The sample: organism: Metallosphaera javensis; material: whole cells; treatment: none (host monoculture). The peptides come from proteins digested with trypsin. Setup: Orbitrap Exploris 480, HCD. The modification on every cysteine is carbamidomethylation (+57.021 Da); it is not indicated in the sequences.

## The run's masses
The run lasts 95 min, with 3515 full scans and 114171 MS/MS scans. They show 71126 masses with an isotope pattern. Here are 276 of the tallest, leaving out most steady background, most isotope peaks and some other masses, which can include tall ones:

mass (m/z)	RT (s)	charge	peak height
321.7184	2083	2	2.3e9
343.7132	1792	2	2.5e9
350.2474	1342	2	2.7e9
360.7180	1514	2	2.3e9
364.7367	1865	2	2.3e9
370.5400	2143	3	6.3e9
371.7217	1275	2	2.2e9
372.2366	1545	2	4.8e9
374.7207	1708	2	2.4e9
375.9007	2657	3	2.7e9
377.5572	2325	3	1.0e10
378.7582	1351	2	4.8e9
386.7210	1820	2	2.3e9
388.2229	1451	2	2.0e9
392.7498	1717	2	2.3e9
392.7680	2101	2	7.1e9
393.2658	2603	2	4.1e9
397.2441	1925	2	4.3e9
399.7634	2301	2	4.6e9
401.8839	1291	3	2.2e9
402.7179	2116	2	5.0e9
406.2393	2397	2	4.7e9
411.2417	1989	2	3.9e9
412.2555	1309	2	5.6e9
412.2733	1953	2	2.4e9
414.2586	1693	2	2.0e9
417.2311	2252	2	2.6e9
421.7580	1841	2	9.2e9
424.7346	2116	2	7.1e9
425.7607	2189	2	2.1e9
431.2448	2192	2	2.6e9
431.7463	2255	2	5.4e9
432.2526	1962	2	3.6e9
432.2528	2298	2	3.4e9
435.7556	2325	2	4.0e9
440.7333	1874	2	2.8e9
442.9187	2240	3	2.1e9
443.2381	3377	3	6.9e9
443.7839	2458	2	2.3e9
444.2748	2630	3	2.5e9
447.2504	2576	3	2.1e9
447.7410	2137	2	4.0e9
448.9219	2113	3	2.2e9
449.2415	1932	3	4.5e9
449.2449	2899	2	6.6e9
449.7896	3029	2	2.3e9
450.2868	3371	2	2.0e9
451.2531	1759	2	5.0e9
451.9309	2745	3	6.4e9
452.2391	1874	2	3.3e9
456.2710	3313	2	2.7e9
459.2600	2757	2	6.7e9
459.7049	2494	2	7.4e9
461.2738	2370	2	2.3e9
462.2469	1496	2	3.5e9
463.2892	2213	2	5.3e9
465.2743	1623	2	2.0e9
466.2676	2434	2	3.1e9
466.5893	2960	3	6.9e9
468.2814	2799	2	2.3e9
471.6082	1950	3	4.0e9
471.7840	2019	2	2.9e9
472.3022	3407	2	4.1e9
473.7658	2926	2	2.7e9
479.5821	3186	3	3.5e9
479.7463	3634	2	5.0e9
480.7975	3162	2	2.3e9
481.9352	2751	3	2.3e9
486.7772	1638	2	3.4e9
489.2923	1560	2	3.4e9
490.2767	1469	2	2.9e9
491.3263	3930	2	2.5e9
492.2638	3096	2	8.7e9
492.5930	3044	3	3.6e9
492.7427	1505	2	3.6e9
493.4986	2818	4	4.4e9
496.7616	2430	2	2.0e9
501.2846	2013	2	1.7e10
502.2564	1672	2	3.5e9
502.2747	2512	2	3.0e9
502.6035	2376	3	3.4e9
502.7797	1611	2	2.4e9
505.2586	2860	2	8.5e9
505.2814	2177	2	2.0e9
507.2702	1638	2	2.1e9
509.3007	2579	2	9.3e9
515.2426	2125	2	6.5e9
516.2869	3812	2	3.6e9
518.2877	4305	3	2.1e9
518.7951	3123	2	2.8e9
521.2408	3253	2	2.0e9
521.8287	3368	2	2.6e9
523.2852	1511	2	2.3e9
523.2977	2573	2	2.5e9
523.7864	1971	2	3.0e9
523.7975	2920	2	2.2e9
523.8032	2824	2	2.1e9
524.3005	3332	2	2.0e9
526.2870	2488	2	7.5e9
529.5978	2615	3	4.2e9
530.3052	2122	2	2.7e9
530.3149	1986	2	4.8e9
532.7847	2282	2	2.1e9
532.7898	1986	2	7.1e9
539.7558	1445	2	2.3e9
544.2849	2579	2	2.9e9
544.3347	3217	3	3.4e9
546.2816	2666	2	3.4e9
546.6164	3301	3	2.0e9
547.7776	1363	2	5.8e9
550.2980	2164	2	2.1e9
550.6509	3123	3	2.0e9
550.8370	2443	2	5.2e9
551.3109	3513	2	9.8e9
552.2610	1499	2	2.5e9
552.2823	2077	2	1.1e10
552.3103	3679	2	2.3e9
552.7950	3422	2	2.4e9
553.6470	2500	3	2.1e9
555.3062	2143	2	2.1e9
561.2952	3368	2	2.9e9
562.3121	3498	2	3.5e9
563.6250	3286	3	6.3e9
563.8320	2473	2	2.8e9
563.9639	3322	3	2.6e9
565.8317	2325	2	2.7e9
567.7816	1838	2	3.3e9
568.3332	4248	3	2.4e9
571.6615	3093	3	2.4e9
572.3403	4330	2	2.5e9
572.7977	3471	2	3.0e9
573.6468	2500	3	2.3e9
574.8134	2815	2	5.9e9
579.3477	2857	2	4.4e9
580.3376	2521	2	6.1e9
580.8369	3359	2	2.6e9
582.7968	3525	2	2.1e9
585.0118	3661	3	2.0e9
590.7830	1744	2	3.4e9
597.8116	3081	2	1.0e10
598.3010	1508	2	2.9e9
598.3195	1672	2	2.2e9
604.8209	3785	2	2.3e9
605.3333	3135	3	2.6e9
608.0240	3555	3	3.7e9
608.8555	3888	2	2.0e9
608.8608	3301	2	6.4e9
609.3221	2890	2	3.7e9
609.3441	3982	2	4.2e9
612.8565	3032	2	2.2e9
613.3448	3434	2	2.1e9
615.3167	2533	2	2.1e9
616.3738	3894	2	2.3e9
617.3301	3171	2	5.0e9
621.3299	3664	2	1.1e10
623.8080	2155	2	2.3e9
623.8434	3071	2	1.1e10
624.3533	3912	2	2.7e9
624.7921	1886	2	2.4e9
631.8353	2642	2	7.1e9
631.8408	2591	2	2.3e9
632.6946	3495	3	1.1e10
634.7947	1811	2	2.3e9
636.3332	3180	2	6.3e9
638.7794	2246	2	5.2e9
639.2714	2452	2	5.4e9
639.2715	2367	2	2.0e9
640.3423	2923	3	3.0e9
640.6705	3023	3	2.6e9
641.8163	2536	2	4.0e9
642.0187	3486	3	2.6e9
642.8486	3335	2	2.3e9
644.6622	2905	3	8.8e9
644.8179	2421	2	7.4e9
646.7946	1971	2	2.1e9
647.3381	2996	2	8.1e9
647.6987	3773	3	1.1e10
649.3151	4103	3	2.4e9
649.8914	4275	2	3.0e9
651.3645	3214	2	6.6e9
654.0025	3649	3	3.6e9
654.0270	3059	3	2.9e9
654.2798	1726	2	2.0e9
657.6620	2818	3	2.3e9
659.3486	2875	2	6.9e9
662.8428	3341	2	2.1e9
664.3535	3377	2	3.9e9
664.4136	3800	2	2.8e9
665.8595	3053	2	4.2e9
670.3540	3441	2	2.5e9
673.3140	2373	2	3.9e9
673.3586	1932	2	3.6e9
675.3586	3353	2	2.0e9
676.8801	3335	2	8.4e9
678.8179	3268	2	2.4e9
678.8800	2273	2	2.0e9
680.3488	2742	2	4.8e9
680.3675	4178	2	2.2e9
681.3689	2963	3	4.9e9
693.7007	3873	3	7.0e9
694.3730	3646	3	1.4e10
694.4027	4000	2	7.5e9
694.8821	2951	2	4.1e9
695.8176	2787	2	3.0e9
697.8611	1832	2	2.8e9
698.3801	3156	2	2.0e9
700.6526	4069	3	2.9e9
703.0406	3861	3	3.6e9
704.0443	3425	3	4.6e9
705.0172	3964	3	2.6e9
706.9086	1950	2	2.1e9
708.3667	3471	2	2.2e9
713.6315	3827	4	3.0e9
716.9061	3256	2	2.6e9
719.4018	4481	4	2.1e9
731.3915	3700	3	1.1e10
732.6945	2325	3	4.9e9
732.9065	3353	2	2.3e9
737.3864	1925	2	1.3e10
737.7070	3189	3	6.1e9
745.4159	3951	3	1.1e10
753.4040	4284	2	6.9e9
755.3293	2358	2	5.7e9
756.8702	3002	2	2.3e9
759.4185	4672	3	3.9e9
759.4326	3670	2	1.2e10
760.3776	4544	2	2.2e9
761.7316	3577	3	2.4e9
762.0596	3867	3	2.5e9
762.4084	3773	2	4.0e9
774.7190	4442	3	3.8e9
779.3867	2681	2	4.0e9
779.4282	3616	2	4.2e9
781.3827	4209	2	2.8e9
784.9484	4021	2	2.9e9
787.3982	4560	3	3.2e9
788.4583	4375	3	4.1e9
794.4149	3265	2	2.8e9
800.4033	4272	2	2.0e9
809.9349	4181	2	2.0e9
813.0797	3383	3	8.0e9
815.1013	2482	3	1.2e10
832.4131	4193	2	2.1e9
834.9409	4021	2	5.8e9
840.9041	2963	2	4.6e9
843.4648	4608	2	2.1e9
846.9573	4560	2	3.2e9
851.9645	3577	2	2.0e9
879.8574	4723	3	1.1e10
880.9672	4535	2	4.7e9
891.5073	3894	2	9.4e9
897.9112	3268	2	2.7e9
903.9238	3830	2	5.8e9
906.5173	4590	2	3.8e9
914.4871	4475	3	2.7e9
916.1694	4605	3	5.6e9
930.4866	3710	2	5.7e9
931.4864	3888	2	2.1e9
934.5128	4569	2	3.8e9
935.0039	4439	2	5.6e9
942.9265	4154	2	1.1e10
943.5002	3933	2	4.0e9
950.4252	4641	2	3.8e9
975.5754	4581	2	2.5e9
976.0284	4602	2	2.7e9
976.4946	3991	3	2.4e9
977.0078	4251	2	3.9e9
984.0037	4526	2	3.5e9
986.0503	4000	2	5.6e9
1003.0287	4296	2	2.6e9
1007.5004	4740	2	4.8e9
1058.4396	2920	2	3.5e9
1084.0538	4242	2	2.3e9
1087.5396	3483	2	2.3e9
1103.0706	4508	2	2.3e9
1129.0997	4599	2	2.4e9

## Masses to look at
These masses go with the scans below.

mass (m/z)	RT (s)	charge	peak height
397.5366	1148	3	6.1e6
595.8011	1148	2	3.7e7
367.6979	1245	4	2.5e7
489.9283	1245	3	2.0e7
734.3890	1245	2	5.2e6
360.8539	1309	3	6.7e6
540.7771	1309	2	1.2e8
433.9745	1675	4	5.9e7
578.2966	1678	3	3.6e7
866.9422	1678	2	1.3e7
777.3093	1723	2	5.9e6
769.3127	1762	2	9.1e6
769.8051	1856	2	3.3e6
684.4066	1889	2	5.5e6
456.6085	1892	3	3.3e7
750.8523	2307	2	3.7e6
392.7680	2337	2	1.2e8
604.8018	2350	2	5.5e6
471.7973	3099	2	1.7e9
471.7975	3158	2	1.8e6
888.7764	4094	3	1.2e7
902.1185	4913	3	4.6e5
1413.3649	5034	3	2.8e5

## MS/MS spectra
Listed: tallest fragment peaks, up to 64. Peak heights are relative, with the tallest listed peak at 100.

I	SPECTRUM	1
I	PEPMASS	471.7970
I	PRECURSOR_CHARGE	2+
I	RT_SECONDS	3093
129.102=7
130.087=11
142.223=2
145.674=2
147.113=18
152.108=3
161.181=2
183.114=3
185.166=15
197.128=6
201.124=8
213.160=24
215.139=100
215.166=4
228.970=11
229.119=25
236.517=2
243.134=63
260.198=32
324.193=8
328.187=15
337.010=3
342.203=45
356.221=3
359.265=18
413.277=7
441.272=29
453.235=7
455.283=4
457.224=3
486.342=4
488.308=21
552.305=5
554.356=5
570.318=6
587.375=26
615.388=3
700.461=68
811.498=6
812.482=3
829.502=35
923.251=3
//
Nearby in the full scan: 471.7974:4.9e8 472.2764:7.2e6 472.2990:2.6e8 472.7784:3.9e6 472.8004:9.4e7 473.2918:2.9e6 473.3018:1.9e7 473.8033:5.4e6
Peak identities: 147.113 -> y1 +K, 260.198 -> y2 +I, 359.265 -> y3 +V, 488.308 -> y4 +E, 587.375 -> y5 +V, 700.461 -> y6 +L, 829.502 -> y7 +E, 243.134 -> b2 +LE, 356.221 -> b3 +L, 455.283 -> b4 +V, 129.102 -> y1-H2O, 130.087 -> y1-NH3, 811.498 -> y7-H2O, 812.482 -> y7-NH3, 215.139 -> a2, 185.166 -> int. LV-CO, 201.124 -> int. VE-CO, 213.160 -> int. LV, 229.119 -> int. VE, 324.193 -> int. ELV-H2O, 328.187 -> int. VEV, 342.203 -> int. ELV, 441.272 -> int. LVEV
Rank 1: LELVEVIK [high]

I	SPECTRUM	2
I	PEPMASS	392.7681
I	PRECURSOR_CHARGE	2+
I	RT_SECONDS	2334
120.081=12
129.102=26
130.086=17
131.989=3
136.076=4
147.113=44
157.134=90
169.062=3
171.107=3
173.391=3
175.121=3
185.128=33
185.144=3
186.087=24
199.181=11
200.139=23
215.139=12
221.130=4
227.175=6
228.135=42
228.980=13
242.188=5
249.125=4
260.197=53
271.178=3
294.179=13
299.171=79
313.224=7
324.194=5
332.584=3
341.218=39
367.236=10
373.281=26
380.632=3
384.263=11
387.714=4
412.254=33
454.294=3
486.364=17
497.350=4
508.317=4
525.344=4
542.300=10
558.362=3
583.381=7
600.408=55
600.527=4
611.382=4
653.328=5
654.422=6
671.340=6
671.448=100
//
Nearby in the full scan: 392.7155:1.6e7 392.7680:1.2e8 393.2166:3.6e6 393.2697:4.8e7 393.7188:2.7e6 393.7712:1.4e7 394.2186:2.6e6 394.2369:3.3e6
Peak identities: 147.113 -> y1 +K, 260.197 -> y2 +L, 373.281 -> y3 +I, 486.364 -> y4 +L, 600.408 -> y5 +N, 671.448 -> y6 +A, 185.128 -> b2 +LA, 299.171 -> b3 +N, 412.254 -> b4 +L, 525.344 -> b5 +I, 129.102 -> y1-H2O, 130.086 -> y1-NH3, 242.188 -> y2-H2O, 583.381 -> y5-NH3, 654.422 -> y6-NH3, 508.317 -> b5-NH3, 157.134 -> a2, 271.178 -> a3, 384.263 -> a4, 186.087 -> int. AN, 199.181 -> int. LI-CO, 200.139 -> int. NL-CO, 227.175 -> int. LI, 228.135 -> int. NL, 341.218 -> int. NLI
Rank 1: LANLILK [high]

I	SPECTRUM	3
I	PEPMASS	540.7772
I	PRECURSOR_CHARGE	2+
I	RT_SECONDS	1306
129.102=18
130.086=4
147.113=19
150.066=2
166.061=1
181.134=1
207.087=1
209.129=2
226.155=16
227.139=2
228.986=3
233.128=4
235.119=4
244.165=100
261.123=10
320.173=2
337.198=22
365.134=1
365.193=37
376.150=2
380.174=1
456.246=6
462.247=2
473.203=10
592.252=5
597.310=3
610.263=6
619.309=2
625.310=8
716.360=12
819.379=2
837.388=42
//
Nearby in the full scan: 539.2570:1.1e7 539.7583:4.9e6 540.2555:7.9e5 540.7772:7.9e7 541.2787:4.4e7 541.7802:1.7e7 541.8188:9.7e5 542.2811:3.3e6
Peak identities: 147.113 -> y1 +K, 244.165 -> y2 +P, 456.246 -> y4 +PD, 619.309 -> y5 +Y, 716.360 -> y6 +P, 365.193 -> b4, 462.247 -> b5 +P, 625.310 -> b6 +Y, 837.388 -> b8 +PD, 129.102 -> y1-H2O, 130.086 -> y1-NH3, 226.155 -> y2-H2O, 227.139 -> y2-NH3, 819.379 -> b8-H2O, 337.198 -> a4, 597.310 -> a6, 233.128 -> int. PY-CO, 235.119 -> int. HP, 261.123 -> int. PY, 376.150 -> int. YPD, 473.203 -> int. PYPD
Rank 1: GGIHPYPDPK [high]

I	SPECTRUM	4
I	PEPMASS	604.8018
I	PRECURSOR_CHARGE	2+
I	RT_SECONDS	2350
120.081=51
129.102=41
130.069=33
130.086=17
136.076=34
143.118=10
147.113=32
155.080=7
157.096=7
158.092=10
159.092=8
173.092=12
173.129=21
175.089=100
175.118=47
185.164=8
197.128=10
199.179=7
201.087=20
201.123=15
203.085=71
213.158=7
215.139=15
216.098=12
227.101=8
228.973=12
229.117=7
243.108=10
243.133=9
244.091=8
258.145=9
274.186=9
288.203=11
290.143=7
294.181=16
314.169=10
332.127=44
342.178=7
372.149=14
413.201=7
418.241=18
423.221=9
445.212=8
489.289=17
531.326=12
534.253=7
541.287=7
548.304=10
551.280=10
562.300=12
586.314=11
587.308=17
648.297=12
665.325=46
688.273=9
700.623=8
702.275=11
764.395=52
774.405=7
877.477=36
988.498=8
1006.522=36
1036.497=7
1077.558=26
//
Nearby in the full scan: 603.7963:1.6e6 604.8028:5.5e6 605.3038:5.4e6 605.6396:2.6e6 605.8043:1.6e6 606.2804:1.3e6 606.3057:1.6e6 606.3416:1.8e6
Peak identities: 147.113 -> y1 +K, 294.181 -> y2 +F, 423.221 -> y3 +E, 551.280 -> y4 +Q, 665.325 -> y5 +N, 764.395 -> y6 +V, 877.477 -> y7 +L, 1006.522 -> y8 +E, 1077.558 -> y9 +A, 203.085 -> b2 +MA, 332.127 -> b3 +E, 445.212 -> b4 +L, 129.102 -> y1-H2O, 130.086 -> y1-NH3, 534.253 -> y4-NH3, 648.297 -> y5-NH3, 175.089 -> a2, 173.092 -> int. AE-CO, 185.164 -> int. LV-CO, 201.087 -> int. AE, 213.158 -> int. LV, 215.139 -> int. EL-CO, 243.108 -> int. NQ, 243.133 -> int. EL, 314.169 -> int. AEL, 342.178 -> int. VNQ, 372.149 -> int. NQE, 120.081 -> imm F
Rank 1: MAELVNQEFK [high]

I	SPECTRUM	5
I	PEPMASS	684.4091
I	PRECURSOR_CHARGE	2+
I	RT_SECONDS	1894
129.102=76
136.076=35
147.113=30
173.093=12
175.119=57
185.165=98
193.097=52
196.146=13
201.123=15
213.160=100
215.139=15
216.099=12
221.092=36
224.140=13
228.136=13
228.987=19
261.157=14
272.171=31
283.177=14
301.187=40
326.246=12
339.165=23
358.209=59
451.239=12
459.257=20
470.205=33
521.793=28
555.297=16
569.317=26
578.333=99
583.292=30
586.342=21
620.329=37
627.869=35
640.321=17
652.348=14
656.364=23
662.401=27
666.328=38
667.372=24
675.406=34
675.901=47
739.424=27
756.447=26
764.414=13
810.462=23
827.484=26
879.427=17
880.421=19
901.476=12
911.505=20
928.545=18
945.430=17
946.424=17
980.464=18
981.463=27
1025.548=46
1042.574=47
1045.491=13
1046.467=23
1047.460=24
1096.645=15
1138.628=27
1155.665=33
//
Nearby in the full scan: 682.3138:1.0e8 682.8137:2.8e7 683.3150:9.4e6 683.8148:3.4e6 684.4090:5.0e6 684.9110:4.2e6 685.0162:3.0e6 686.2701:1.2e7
Peak identities: 175.119 -> y1 +R, 272.171 -> y2 +P, 586.342 -> y5 +GTR, 756.447 -> y7 +GI, 827.484 -> y8 +A, 1042.574 -> y10 +NT, 521.793 -> y10++, 1155.665 -> y11 +I, 578.333 -> y11++, 627.869 -> y12++ +V, 213.160 -> b2 +IV, 326.246 -> b3 +I, 1096.645 -> b11, 569.317 -> y5-NH3, 739.424 -> y7-NH3, 810.462 -> y8-NH3, 911.505 -> y9-NH3, 1025.548 -> y10-NH3, 1138.628 -> y11-NH3, 185.165 -> a2, 675.406 -> prec-H2O++, 675.901 -> prec-NH3++, 173.093 -> int. TA, 216.099 -> int. NT, 228.136 -> int. IN
Rank 1: IVINTAGIGTRPR [high]

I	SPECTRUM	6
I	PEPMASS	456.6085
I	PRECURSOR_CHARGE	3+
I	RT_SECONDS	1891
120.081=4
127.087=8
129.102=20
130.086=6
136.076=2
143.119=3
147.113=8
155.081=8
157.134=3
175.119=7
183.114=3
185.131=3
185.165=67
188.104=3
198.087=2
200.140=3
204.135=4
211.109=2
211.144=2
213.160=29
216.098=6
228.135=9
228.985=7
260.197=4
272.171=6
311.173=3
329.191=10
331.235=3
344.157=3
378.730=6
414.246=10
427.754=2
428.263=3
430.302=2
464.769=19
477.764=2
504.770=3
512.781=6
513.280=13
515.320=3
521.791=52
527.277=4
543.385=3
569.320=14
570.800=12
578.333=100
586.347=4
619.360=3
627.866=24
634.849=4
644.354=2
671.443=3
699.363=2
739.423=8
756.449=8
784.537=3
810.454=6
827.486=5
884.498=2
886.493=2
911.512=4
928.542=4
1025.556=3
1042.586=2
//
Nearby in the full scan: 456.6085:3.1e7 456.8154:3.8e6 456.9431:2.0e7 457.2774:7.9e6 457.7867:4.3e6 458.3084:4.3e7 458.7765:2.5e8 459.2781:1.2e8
The same neutral mass as scan 5, in a different charge state and at about the same time. The peaks in common include that scan's y2, y5, y7, y8, y10, y10++, y11++ and y12++.
Peak identities: 175.119 -> y1 +R, 272.171 -> y2 +P, 586.347 -> y5 +GTR, 756.449 -> y7 +GI, 378.730 -> y7++, 827.486 -> y8 +A, 414.246 -> y8++, 928.542 -> y9 +T, 464.769 -> y9++, 1042.586 -> y10 +N, 521.791 -> y10++, 578.333 -> y11++ +I, 627.866 -> y12++ +V, 213.160 -> b2 +IV, 569.320 -> y5-NH3, 739.423 -> y7-NH3, 810.454 -> y8-NH3, 911.512 -> y9-NH3, 1025.556 -> y10-NH3, 512.781 -> y10-H2O++, 513.280 -> y10-NH3++, 619.360 -> y12-NH3++, 185.165 -> a2, 188.104 -> int. NT-CO, 198.087 -> int. NT-H2O, 200.140 -> int. IN-CO, 216.098 -> int. NT, 228.135 -> int. IN, 344.157 -> int. NTAG, 428.263 -> int. IGTR
Rank 1: IVINTAGIGTRPR [high]

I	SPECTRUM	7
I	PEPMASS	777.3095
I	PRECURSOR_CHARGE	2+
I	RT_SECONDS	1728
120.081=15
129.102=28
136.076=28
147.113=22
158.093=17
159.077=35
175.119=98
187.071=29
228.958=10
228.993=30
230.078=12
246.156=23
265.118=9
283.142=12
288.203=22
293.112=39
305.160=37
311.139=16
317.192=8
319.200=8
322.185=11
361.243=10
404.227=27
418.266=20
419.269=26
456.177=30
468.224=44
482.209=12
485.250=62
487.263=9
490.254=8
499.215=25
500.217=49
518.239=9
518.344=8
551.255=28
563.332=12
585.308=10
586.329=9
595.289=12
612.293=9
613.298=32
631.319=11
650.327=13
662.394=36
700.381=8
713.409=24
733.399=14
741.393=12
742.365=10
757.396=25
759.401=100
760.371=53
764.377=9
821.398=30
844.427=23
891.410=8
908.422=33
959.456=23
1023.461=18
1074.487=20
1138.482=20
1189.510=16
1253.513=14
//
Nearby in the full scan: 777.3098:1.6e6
Peak identities: 175.119 -> y1 +R, 246.156 -> y2 +A, 317.192 -> y3 +A, 404.227 -> y4 +S, 551.255 -> y5 +M(ox), 650.327 -> y6 +V, 764.377 -> y7 +N, 821.398 -> y8 +G, 908.422 -> y9 +S, 1023.461 -> y10 +D, 1138.482 -> y11 +D, 1253.513 -> y12 +D, 187.071 -> b2 +DA, 158.093 -> y1-NH3, 487.263 -> y5-CH4SO, 586.329 -> y6-CH4SO, 757.396 -> y8-CH4SO, 844.427 -> y9-CH4SO, 891.410 -> y9-NH3, 959.456 -> y10-CH4SO, 1074.487 -> y11-CH4SO, 1189.510 -> y12-CH4SO, 159.077 -> a2
Rank 1: DANDDDSGNVM(ox)SAAR [high]

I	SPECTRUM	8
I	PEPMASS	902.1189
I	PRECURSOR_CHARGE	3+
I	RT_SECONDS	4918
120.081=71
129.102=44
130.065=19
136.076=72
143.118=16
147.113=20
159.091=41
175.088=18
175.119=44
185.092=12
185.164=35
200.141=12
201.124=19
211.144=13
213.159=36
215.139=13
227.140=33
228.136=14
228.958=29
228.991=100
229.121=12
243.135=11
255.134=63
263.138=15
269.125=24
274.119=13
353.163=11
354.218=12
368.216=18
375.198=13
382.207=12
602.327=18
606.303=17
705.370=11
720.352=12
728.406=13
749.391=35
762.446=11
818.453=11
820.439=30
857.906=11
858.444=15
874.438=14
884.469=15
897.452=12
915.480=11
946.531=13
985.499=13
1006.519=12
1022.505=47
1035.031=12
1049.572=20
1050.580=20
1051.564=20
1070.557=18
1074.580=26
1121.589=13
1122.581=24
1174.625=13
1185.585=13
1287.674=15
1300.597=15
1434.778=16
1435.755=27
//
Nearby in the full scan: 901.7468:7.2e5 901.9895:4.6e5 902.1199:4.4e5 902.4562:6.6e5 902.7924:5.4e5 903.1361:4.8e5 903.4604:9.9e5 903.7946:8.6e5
Peak identities: -
Rank 1: not identified

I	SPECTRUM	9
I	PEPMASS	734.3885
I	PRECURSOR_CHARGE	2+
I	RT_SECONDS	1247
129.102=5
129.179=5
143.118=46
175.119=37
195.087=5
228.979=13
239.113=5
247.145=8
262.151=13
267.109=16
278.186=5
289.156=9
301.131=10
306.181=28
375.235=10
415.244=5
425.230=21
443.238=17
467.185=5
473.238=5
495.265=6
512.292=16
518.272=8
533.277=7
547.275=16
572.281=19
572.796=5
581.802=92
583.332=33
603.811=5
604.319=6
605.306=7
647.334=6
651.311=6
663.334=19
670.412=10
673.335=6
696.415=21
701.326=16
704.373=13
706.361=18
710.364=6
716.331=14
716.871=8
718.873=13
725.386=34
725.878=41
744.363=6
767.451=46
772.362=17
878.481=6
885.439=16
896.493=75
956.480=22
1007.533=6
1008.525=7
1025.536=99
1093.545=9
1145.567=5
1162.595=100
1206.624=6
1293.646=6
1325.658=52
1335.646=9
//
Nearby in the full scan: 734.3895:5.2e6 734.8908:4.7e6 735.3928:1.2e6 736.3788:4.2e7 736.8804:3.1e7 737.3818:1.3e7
Peak identities: 175.119 -> y1 +R, 262.151 -> y2 +S, 375.235 -> y3 +L, 512.292 -> y4 +H, 583.332 -> y5 +A, 696.415 -> y6 +L, 767.451 -> y7 +A, 896.493 -> y8 +E, 1025.536 -> y9 +E, 1162.595 -> y10 +H, 581.802 -> y10++, 1325.658 -> y11 +Y, 663.334 -> y11++, 306.181 -> b2 +K(me)Y, 443.238 -> b3 +H, 572.281 -> b4 +E, 701.326 -> b5 +E, 772.362 -> b6 +A, 885.439 -> b7 +L, 956.480 -> b8 +A, 1093.545 -> b9 +H, 547.275 -> b9++, 1206.624 -> b10 +L, 603.811 -> b10++, 1293.646 -> b11 +S, 647.334 -> b11++, 495.265 -> y4-NH3, 878.481 -> y8-H2O, 1007.533 -> y9-H2O, 1145.567 -> y10-NH3, 572.796 -> y10-H2O++, 289.156 -> b2-NH3, 425.230 -> b3-H2O, 278.186 -> a2, 415.244 -> a3, 744.363 -> a6, 725.386 -> prec-H2O++, 725.878 -> prec-NH3++, 239.113 -> int. HE-CO, 267.109 -> int. HE, 301.131 -> int. YH, 467.185 -> int. HEEA
Rank 1: K(me)YHEEALAHLSR [fairly high]

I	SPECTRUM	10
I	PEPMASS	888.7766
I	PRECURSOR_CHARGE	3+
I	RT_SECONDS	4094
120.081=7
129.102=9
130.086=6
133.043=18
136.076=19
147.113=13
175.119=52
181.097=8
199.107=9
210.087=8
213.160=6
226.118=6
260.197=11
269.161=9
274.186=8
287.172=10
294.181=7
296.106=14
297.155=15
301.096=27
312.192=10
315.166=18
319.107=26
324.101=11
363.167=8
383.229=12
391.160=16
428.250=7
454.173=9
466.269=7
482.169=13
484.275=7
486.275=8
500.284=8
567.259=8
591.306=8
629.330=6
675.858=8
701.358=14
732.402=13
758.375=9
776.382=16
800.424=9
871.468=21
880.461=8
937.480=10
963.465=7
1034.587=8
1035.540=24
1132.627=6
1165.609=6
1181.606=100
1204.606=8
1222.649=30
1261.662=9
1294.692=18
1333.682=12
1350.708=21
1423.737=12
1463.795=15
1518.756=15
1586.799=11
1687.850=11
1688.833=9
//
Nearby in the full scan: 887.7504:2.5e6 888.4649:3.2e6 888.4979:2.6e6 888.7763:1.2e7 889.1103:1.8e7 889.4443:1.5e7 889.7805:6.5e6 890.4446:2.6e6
Peak identities: 175.119 -> y1 +R, 274.186 -> y2 +V, 701.358 -> y6, 800.424 -> y7 +V, 937.480 -> y8 +H, 1181.606 -> y10 +PF, 591.306 -> y10++, 1294.692 -> y11 +I, 1423.737 -> y12 +E, 1586.799 -> y13 +Y, 1687.850 -> y14 +T, 1035.540 -> y18++, 319.107 -> b3 +GTC, 482.169 -> b4 +Y, 301.096 -> b3-H2O, 454.173 -> a4, 181.097 -> int. PT-H2O, 199.107 -> int. PT, 294.181 -> int. IPT-H2O, 296.106 -> int. CY-CO, 312.192 -> int. IPT, 324.101 -> int. CY, 383.229 -> int. PTLA, 484.275 -> int. PTLAT, 120.081 -> imm F, 133.043 -> imm C(cam), 136.076 -> imm Y
Rank 1: GTCYIPTLATYEIPFHVANP(ox)EVR [very low]

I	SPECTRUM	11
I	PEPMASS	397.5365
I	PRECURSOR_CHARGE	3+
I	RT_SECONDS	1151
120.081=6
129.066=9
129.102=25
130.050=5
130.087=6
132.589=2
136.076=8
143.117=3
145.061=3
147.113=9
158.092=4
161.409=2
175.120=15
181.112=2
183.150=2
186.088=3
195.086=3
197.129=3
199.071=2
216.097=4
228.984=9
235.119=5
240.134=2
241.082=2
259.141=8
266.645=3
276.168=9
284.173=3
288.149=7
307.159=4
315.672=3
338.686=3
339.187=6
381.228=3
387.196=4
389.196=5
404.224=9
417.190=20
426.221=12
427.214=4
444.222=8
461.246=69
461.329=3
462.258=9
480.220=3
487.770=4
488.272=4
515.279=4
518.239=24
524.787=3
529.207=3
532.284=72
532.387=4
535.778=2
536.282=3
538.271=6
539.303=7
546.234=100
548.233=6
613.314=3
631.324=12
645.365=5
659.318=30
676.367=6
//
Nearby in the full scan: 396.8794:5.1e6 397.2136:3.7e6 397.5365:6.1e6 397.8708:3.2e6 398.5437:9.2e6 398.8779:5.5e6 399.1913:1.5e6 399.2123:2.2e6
Peak identities: 175.120 -> y1 +R, 276.168 -> y2 +T, 404.224 -> y3 +Q, 461.246 -> y4 +G, 532.284 -> y5 +A, 266.645 -> y5++, 645.365 -> y6 +I, 288.149 -> b2 +RM, 417.190 -> b3 +E, 546.234 -> b4 +E, 659.318 -> b5 +I, 158.092 -> y1-NH3, 259.141 -> y2-NH3, 387.196 -> y3-NH3, 444.222 -> y4-NH3, 529.207 -> b4-NH3, 389.196 -> a3, 518.239 -> a4, 631.324 -> a5, 129.066 -> int. AG, 186.088 -> int. GQ
Rank 1: RMEEIAGQTR [high]

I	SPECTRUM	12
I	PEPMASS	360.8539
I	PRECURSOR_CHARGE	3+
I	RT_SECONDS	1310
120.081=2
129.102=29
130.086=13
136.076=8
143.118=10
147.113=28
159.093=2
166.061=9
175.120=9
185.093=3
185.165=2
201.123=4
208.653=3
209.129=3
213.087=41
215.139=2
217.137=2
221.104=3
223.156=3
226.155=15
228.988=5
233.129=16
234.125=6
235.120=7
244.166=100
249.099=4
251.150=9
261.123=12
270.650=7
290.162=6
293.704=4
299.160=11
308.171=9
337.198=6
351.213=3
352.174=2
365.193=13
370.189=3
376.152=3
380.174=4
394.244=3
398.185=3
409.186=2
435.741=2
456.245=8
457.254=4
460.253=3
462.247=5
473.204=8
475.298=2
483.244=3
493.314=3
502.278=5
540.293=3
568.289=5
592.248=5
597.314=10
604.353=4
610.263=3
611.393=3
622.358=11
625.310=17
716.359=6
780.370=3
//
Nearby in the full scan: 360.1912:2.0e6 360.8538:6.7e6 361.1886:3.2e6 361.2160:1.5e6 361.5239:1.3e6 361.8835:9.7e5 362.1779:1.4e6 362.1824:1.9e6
Same neutral mass as scan 3, in a different charge state and at about the same time. The peaks in common include scan 3's b4, b5, b6, y1, y2, y4 and y6.
Peak identities: 147.113 -> y1 +K, 244.166 -> y2 +P, 456.245 -> y4 +PD, 716.359 -> y6 +PY, 365.193 -> b4, 462.247 -> b5 +P, 625.310 -> b6 +Y, 129.102 -> y1-H2O, 130.086 -> y1-NH3, 226.155 -> y2-H2O, 337.198 -> a4, 597.314 -> a6, 308.171 -> int. GIH, 376.152 -> int. YPD, 398.185 -> int. HPY, 473.204 -> int. PYPD, 136.076 -> imm Y
Rank 1: GGIHPYPDPK [high]

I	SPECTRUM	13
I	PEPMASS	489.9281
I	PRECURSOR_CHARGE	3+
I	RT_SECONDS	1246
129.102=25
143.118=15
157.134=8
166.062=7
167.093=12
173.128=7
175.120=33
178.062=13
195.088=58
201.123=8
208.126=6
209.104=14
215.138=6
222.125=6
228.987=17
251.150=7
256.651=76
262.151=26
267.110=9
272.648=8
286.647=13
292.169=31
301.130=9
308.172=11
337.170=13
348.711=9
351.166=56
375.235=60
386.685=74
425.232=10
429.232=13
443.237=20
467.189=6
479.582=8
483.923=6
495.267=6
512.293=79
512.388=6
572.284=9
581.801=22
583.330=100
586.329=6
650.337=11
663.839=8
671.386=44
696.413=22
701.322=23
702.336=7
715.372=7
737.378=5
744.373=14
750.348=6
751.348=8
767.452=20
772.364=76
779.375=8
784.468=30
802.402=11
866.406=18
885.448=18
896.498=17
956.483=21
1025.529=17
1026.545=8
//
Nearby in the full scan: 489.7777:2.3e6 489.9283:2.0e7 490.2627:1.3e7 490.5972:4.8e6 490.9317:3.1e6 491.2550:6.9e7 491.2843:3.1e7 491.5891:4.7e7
The same neutral mass as scan 9, in a different charge state and at about the same time. Recurring here: that scan's y3, y4, y5, y6, y7, y8, y9 and y10++.
Peak identities: 175.120 -> y1 +R, 262.151 -> y2 +S, 375.235 -> y3 +L, 512.293 -> y4 +H, 256.651 -> y4++, 583.330 -> y5 +A, 292.169 -> y5++, 696.413 -> y6 +L, 348.711 -> y6++, 767.452 -> y7 +A, 896.498 -> y8 +E, 1025.529 -> y9 +E, 581.801 -> y10++ +H, 443.237 -> b3 +K(me)YH, 222.125 -> b3++, 572.284 -> b4 +E, 286.647 -> b4++, 701.322 -> b5 +E, 351.166 -> b5++, 772.364 -> b6 +A, 386.685 -> b6++, 885.448 -> b7 +L, 956.483 -> b8 +A, 495.267 -> y4-NH3, 425.232 -> b3-H2O, 744.373 -> a6, 483.923 -> prec-H2O+++, 173.128 -> int. LS-CO, 201.123 -> int. LS, 209.104 -> int. AH, 251.150 -> int. HL, 267.110 -> int. HE, 301.130 -> int. YH, 467.189 -> int. HEEA
Rank 1: K(me)YHEEALAHLSR [fairly high]

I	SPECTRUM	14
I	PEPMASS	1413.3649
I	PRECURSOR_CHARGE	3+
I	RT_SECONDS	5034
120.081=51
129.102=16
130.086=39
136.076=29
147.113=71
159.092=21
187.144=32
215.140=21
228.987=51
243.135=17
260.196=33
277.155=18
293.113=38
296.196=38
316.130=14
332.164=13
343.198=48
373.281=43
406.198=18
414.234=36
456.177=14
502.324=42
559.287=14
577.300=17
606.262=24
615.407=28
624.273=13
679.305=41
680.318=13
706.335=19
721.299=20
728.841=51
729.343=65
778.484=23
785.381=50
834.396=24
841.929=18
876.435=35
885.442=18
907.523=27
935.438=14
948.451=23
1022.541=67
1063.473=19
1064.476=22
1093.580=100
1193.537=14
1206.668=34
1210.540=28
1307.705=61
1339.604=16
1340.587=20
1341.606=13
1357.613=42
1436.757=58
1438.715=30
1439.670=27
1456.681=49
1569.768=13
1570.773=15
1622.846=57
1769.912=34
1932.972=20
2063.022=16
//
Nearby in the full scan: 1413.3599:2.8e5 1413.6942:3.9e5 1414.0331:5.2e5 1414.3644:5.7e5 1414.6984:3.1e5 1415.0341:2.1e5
Peak identities: 147.113 -> y1 +K, 260.196 -> y2 +I, 373.281 -> y3 +L, 187.144 -> y3++, 502.324 -> y4 +E, 615.407 -> y5 +L, 778.484 -> y6 +Y, 907.523 -> y7 +E, 1022.541 -> y8 +D, 1093.580 -> y9 +A, 1206.668 -> y10 +I, 1307.705 -> y11 +T, 1436.757 -> y12 +E, 1622.846 -> y13 +W, 1769.912 -> y14 +F, 885.442 -> y14++, 1932.972 -> y15 +Y, 1341.606 -> b11, 129.102 -> y1-H2O, 130.086 -> y1-NH3, 876.435 -> y14-H2O++, 215.140 -> int. TI, 243.135 -> int. LE, 277.155 -> int. LY, 293.113 -> int. YE, 316.130 -> int. WE, 406.198 -> int. LYE, 456.177 -> int. YEY, 120.081 -> imm F, 136.076 -> imm Y, 159.092 -> imm W
Rank 1: AIQAYENQD(me)FFVILSM(ox)LYEYFWETIADEYLELIK [very low] / AIQAYE(me)NQDFFVILSM(ox)LYEYFWETIADEYLELIK [very low]
The peaks do not settle the modification site.

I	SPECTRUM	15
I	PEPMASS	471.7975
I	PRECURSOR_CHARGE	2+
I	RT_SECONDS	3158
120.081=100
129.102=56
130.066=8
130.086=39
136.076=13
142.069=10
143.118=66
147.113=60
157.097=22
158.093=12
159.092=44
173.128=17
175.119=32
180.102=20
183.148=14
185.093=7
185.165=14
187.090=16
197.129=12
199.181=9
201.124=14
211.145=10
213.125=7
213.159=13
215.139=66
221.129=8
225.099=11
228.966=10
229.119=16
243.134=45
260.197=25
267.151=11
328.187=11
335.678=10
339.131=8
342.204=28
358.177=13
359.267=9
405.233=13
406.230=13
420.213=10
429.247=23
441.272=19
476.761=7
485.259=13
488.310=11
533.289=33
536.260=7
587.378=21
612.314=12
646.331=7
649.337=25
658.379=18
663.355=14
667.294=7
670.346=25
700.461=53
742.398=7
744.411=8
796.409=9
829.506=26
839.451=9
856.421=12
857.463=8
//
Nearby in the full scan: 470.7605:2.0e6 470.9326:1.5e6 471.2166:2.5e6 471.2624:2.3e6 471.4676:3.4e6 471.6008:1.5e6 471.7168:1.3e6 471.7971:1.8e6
Same precursor as scan 1. The peaks in common include scan 1's b2, y1, y2, y3, y4, y5, y6 and y7.
Peak identities: 147.113 -> y1 +K, 260.197 -> y2 +I, 359.267 -> y3 +V, 488.310 -> y4 +E, 587.378 -> y5 +V, 700.461 -> y6 +L, 829.506 -> y7 +E, 243.134 -> b2 +LE, 129.102 -> y1-H2O, 130.086 -> y1-NH3, 215.139 -> a2, 328.187 -> int. VEV, 342.204 -> int. ELV, 441.272 -> int. LVEV
Rank 1: LELVEVIK [high]

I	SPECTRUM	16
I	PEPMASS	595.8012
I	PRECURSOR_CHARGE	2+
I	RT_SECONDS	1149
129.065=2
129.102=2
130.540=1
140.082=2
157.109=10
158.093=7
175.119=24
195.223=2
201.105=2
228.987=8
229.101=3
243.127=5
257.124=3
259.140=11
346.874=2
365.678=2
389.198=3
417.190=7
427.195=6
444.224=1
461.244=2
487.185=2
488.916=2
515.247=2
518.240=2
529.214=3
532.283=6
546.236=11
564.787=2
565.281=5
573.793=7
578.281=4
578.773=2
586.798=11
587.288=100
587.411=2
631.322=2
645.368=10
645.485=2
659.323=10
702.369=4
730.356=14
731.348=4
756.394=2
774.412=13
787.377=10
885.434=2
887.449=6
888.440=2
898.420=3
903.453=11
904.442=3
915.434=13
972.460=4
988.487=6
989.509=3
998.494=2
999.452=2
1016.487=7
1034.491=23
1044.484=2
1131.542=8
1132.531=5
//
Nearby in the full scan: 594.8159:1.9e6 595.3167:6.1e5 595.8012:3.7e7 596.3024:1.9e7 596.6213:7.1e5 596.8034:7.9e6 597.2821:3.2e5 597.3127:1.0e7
The same neutral mass as scan 11, in a different charge state and at about the same time. Recurring here: scan 11's b3, b4, b5, y1, y4, y5 and y6.
Peak identities: 175.119 -> y1 +R, 461.244 -> y4 +GQT, 532.283 -> y5 +A, 645.368 -> y6 +I, 774.412 -> y7 +E, 903.453 -> y8 +E, 1034.491 -> y9 +M, 417.190 -> b3 +RME, 546.236 -> b4 +E, 659.323 -> b5 +I, 730.356 -> b6 +A, 365.678 -> b6++, 787.377 -> b7 +G, 915.434 -> b8 +Q, 1016.487 -> b9 +T, 157.109 -> y1-H2O, 158.093 -> y1-NH3, 259.140 -> y2-NH3, 444.224 -> y4-NH3, 756.394 -> y7-H2O, 885.434 -> y8-H2O, 529.214 -> b4-NH3, 898.420 -> b8-NH3, 999.452 -> b9-NH3, 389.198 -> a3, 518.240 -> a4, 631.322 -> a5, 988.487 -> a9, 586.798 -> prec-H2O++, 587.288 -> prec-NH3++, 129.065 -> int. AG, 257.124 -> int. AGQ
Rank 1: RMEEIAGQTR [high]

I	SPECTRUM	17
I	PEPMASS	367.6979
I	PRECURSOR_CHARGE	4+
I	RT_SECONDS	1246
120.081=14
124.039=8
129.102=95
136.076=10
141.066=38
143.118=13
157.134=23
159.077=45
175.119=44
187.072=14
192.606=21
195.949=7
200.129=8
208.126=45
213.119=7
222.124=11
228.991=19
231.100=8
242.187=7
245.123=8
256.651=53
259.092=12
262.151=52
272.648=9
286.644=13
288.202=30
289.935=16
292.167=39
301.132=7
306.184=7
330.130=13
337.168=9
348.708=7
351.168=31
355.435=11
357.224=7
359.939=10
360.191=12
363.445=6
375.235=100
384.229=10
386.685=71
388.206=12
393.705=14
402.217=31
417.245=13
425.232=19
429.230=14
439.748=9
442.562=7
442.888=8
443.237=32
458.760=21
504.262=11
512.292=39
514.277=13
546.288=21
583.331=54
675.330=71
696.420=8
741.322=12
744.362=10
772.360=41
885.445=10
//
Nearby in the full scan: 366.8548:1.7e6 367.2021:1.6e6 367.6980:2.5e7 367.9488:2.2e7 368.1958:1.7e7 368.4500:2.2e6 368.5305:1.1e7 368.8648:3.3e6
Same neutral mass as scan 13, in a different charge state and at about the same time. Shared peaks include that scan's y2, y3, y4, y4++, y5, y5++, y6 and y6++.
Peak identities: 175.119 -> y1 +R, 262.151 -> y2 +S, 375.235 -> y3 +L, 512.292 -> y4 +H, 256.651 -> y4++, 583.331 -> y5 +A, 292.167 -> y5++, 696.420 -> y6 +L, 348.708 -> y6++, 384.229 -> y7++ +A, 388.206 -> y10+++ +HEE, 442.562 -> y11+++ +Y, 306.184 -> b2 +K(me)Y, 443.237 -> b3 +H, 222.124 -> b3++, 286.644 -> b4++ +E, 351.168 -> b5++ +E, 772.360 -> b6 +A, 386.685 -> b6++, 885.445 -> b7 +L, 245.123 -> y2-NH3, 357.224 -> y3-H2O, 439.748 -> y8-H2O++, 504.262 -> y9-H2O++, 425.232 -> b3-H2O, 213.119 -> b3-H2O++, 744.362 -> a6, 363.445 -> prec-NH3++++, 259.092 -> int. EE, 330.130 -> int. EEA, 136.076 -> imm Y
Rank 1: K(me)YHEEALAHLSR [fairly high]

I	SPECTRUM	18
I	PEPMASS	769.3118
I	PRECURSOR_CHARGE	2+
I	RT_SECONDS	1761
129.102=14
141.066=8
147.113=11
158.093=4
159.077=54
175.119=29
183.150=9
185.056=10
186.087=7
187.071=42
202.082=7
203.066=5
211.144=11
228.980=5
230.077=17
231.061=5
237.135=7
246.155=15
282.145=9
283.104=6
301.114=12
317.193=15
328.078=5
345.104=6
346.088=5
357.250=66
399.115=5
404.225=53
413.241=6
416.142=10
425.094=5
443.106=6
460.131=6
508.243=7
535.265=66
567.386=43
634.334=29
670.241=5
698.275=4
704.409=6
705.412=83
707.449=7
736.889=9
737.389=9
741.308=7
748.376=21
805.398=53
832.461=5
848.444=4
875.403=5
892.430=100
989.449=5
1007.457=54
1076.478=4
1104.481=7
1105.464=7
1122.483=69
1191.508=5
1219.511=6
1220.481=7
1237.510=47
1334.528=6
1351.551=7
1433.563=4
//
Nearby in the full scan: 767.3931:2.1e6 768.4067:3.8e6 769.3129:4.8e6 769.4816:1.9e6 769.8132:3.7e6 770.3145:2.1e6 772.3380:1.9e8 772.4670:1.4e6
Relative to scan 7, the neutral mass is about 16.00 Da lighter. Shared peaks include scan 7's b2, y1, y2, y3 and y4. Shifted by that mass: that scan's y5 to 535.265, y6 to 634.334, y7 to 748.376, y8 to 805.398, y9 to 892.430.
Peak identities: 175.119 -> y1 +R, 246.155 -> y2 +A, 317.193 -> y3 +A, 404.225 -> y4 +S, 535.265 -> y5 +M, 634.334 -> y6 +V, 748.376 -> y7 +N, 805.398 -> y8 +G, 892.430 -> y9 +S, 1007.457 -> y10 +D, 1122.483 -> y11 +D, 1237.510 -> y12 +D, 1351.551 -> y13 +N, 187.071 -> b2 +DA, 301.114 -> b3 +N, 416.142 -> b4 +D, 158.093 -> y1-NH3, 875.403 -> y9-NH3, 989.449 -> y10-H2O, 1104.481 -> y11-H2O, 1105.464 -> y11-NH3, 1219.511 -> y12-H2O, 1220.481 -> y12-NH3, 1334.528 -> y13-NH3, 283.104 -> b3-H2O, 399.115 -> b4-NH3, 159.077 -> a2, 185.056 -> int. DS-H2O, 186.087 -> int. AN, 202.082 -> int. ND-CO, 203.066 -> int. DS, 230.077 -> int. ND, 231.061 -> int. DD, 345.104 -> int. NDD, 346.088 -> int. DDD, 460.131 -> int. NDDD
Rank 1: DANDDDSGNVMSAAR [high]

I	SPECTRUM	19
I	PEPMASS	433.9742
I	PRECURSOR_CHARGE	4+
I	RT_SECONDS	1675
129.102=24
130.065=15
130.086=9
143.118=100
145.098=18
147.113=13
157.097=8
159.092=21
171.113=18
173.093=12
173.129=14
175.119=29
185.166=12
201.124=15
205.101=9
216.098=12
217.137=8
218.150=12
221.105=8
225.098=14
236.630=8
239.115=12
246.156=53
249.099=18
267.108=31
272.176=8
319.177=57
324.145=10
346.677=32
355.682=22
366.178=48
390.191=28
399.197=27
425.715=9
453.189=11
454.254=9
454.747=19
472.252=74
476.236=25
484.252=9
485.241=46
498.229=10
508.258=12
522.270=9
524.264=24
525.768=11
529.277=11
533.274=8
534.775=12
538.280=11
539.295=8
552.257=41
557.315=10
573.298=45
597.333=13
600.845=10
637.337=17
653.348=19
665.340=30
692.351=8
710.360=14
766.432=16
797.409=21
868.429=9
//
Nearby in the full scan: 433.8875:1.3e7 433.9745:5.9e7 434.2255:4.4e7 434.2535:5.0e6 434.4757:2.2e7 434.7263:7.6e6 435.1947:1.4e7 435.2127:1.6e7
Peak identities: -
Rank 1: none found

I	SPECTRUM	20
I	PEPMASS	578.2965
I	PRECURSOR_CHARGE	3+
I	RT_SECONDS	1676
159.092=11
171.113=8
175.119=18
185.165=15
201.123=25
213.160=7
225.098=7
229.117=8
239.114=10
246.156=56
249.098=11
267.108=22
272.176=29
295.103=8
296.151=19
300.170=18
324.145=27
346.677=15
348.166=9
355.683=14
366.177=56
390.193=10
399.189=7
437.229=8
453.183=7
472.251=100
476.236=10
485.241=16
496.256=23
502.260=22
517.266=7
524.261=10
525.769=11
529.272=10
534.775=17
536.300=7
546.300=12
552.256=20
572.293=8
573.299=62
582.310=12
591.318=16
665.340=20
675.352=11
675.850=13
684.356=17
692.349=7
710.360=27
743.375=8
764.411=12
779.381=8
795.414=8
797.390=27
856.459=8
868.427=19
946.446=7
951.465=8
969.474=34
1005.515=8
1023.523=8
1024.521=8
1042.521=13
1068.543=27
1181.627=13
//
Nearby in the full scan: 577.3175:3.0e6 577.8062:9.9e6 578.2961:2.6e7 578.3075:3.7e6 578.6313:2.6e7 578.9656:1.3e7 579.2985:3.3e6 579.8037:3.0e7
Peak identities: -
Rank 1: none found

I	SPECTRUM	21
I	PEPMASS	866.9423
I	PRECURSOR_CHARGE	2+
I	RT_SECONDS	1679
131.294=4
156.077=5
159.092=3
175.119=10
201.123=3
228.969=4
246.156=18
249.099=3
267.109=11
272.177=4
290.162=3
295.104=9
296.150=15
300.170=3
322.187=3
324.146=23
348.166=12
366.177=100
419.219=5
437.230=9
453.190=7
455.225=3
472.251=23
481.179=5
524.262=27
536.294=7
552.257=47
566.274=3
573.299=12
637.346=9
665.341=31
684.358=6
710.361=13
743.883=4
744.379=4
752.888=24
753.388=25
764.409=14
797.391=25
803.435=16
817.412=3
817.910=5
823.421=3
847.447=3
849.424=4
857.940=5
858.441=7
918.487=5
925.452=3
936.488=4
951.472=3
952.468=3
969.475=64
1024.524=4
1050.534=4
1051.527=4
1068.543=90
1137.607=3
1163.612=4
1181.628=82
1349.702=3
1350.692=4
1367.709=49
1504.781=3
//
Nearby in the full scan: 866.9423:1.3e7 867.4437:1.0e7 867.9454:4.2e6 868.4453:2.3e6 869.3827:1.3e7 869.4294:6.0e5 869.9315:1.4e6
Peak identities: -
Rank 1: unidentified

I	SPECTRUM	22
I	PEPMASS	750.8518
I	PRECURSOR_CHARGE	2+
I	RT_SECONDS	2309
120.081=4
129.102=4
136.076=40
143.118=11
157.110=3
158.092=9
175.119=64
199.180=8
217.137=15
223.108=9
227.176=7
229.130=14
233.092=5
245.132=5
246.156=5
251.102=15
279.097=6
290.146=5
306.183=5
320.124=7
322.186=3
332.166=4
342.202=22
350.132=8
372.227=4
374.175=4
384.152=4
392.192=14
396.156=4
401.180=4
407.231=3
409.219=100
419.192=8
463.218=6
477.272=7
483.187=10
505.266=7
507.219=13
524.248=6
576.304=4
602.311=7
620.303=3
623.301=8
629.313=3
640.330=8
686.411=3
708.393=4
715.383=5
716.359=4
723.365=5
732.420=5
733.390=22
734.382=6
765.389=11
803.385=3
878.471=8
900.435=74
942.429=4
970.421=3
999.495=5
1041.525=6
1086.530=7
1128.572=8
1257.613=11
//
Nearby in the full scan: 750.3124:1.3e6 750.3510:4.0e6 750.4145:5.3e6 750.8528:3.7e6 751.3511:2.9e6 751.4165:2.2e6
Peak identities: 175.119 -> y1 +R, 602.311 -> y5, 716.359 -> y6 +N, 803.385 -> y7 +S, 900.435 -> y8 +P, 999.495 -> y9 +V, 1086.530 -> y10 +S, 251.102 -> b2 +YS, 157.110 -> y1-H2O, 158.092 -> y1-NH3, 233.092 -> b2-H2O, 396.156 -> b3-H2O, 483.187 -> b4-H2O, 223.108 -> a2, 136.076 -> imm Y
Rank 1: YSYSVPSNPACVR isolated at M+1 [high]

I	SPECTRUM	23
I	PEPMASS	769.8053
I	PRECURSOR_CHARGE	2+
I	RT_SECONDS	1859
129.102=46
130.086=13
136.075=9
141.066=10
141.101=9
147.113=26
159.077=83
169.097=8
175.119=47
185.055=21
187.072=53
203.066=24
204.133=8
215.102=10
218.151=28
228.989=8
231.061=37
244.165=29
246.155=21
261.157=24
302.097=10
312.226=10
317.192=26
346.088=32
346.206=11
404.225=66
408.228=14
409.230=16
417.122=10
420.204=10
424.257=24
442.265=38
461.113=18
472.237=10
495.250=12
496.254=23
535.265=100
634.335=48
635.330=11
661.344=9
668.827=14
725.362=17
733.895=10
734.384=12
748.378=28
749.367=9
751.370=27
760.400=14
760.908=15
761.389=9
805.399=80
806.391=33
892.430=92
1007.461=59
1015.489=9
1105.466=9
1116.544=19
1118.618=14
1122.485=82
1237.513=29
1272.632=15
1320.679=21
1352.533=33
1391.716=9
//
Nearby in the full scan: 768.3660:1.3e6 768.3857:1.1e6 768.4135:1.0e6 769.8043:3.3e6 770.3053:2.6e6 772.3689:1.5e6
Relative to scan 18, the neutral mass is about 0.99 Da heavier. Shared peaks include scan 18's y5, y6, y7, y8, y9, y10, y11 and y12. Shifted by that mass: that scan's b3 to 302.097, b4 to 417.122, y13 to 1352.533.
Peak identities: 175.119 -> y1 +R, 246.155 -> y2 +A, 317.192 -> y3 +A, 404.225 -> y4 +S, 535.265 -> y5 +M, 634.335 -> y6 +V, 748.378 -> y7 +N, 805.399 -> y8 +G, 892.430 -> y9 +S, 1007.461 -> y10 +D, 1122.485 -> y11 +D, 1237.513 -> y12 +D, 1352.533 -> y13 +N(deam), 187.072 -> b2 +DA, 302.097 -> b3 +N(deam), 417.122 -> b4 +D, 1105.466 -> y11-NH3, 159.077 -> a2, 185.055 -> int. DS-H2O, 203.066 -> int. DS, 231.061 -> int. N(deam)D, 346.088 -> int. N(deam)DD, 461.113 -> int. N(deam)DDD
Rank 1: DAN(deam)DDDSGNVMSAAR [high]

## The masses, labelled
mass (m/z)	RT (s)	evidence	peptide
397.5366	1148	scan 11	RMEEIAGQTR
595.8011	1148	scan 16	RMEEIAGQTR
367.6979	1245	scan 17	K(me)YHEEALAHLSR
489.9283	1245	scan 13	K(me)YHEEALAHLSR
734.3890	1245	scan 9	K(me)YHEEALAHLSR
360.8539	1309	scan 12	GGIHPYPDPK
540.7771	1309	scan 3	GGIHPYPDPK
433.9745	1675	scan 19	unknown
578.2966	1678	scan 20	unknown
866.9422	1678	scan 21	unknown
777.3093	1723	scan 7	DANDDDSGNVM(ox)SAAR
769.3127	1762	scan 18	DANDDDSGNVMSAAR
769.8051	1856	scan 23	DAN(deam)DDDSGNVMSAAR
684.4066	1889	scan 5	IVINTAGIGTRPR
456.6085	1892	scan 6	IVINTAGIGTRPR
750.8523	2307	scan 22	YSYSVPSNPACVR isolated at M+1
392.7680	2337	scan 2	LANLILK
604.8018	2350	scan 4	MAELVNQEFK
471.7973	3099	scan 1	LELVEVIK
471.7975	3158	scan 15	LELVEVIK
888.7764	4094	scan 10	GTCYIPTLATYEIPFHVANP(ox)EVR (only a guess)
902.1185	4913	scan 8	unknown
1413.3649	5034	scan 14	AIQAYENQD(me)FFVILSM(ox)LYEYFWETIADEYLELIK (only a guess)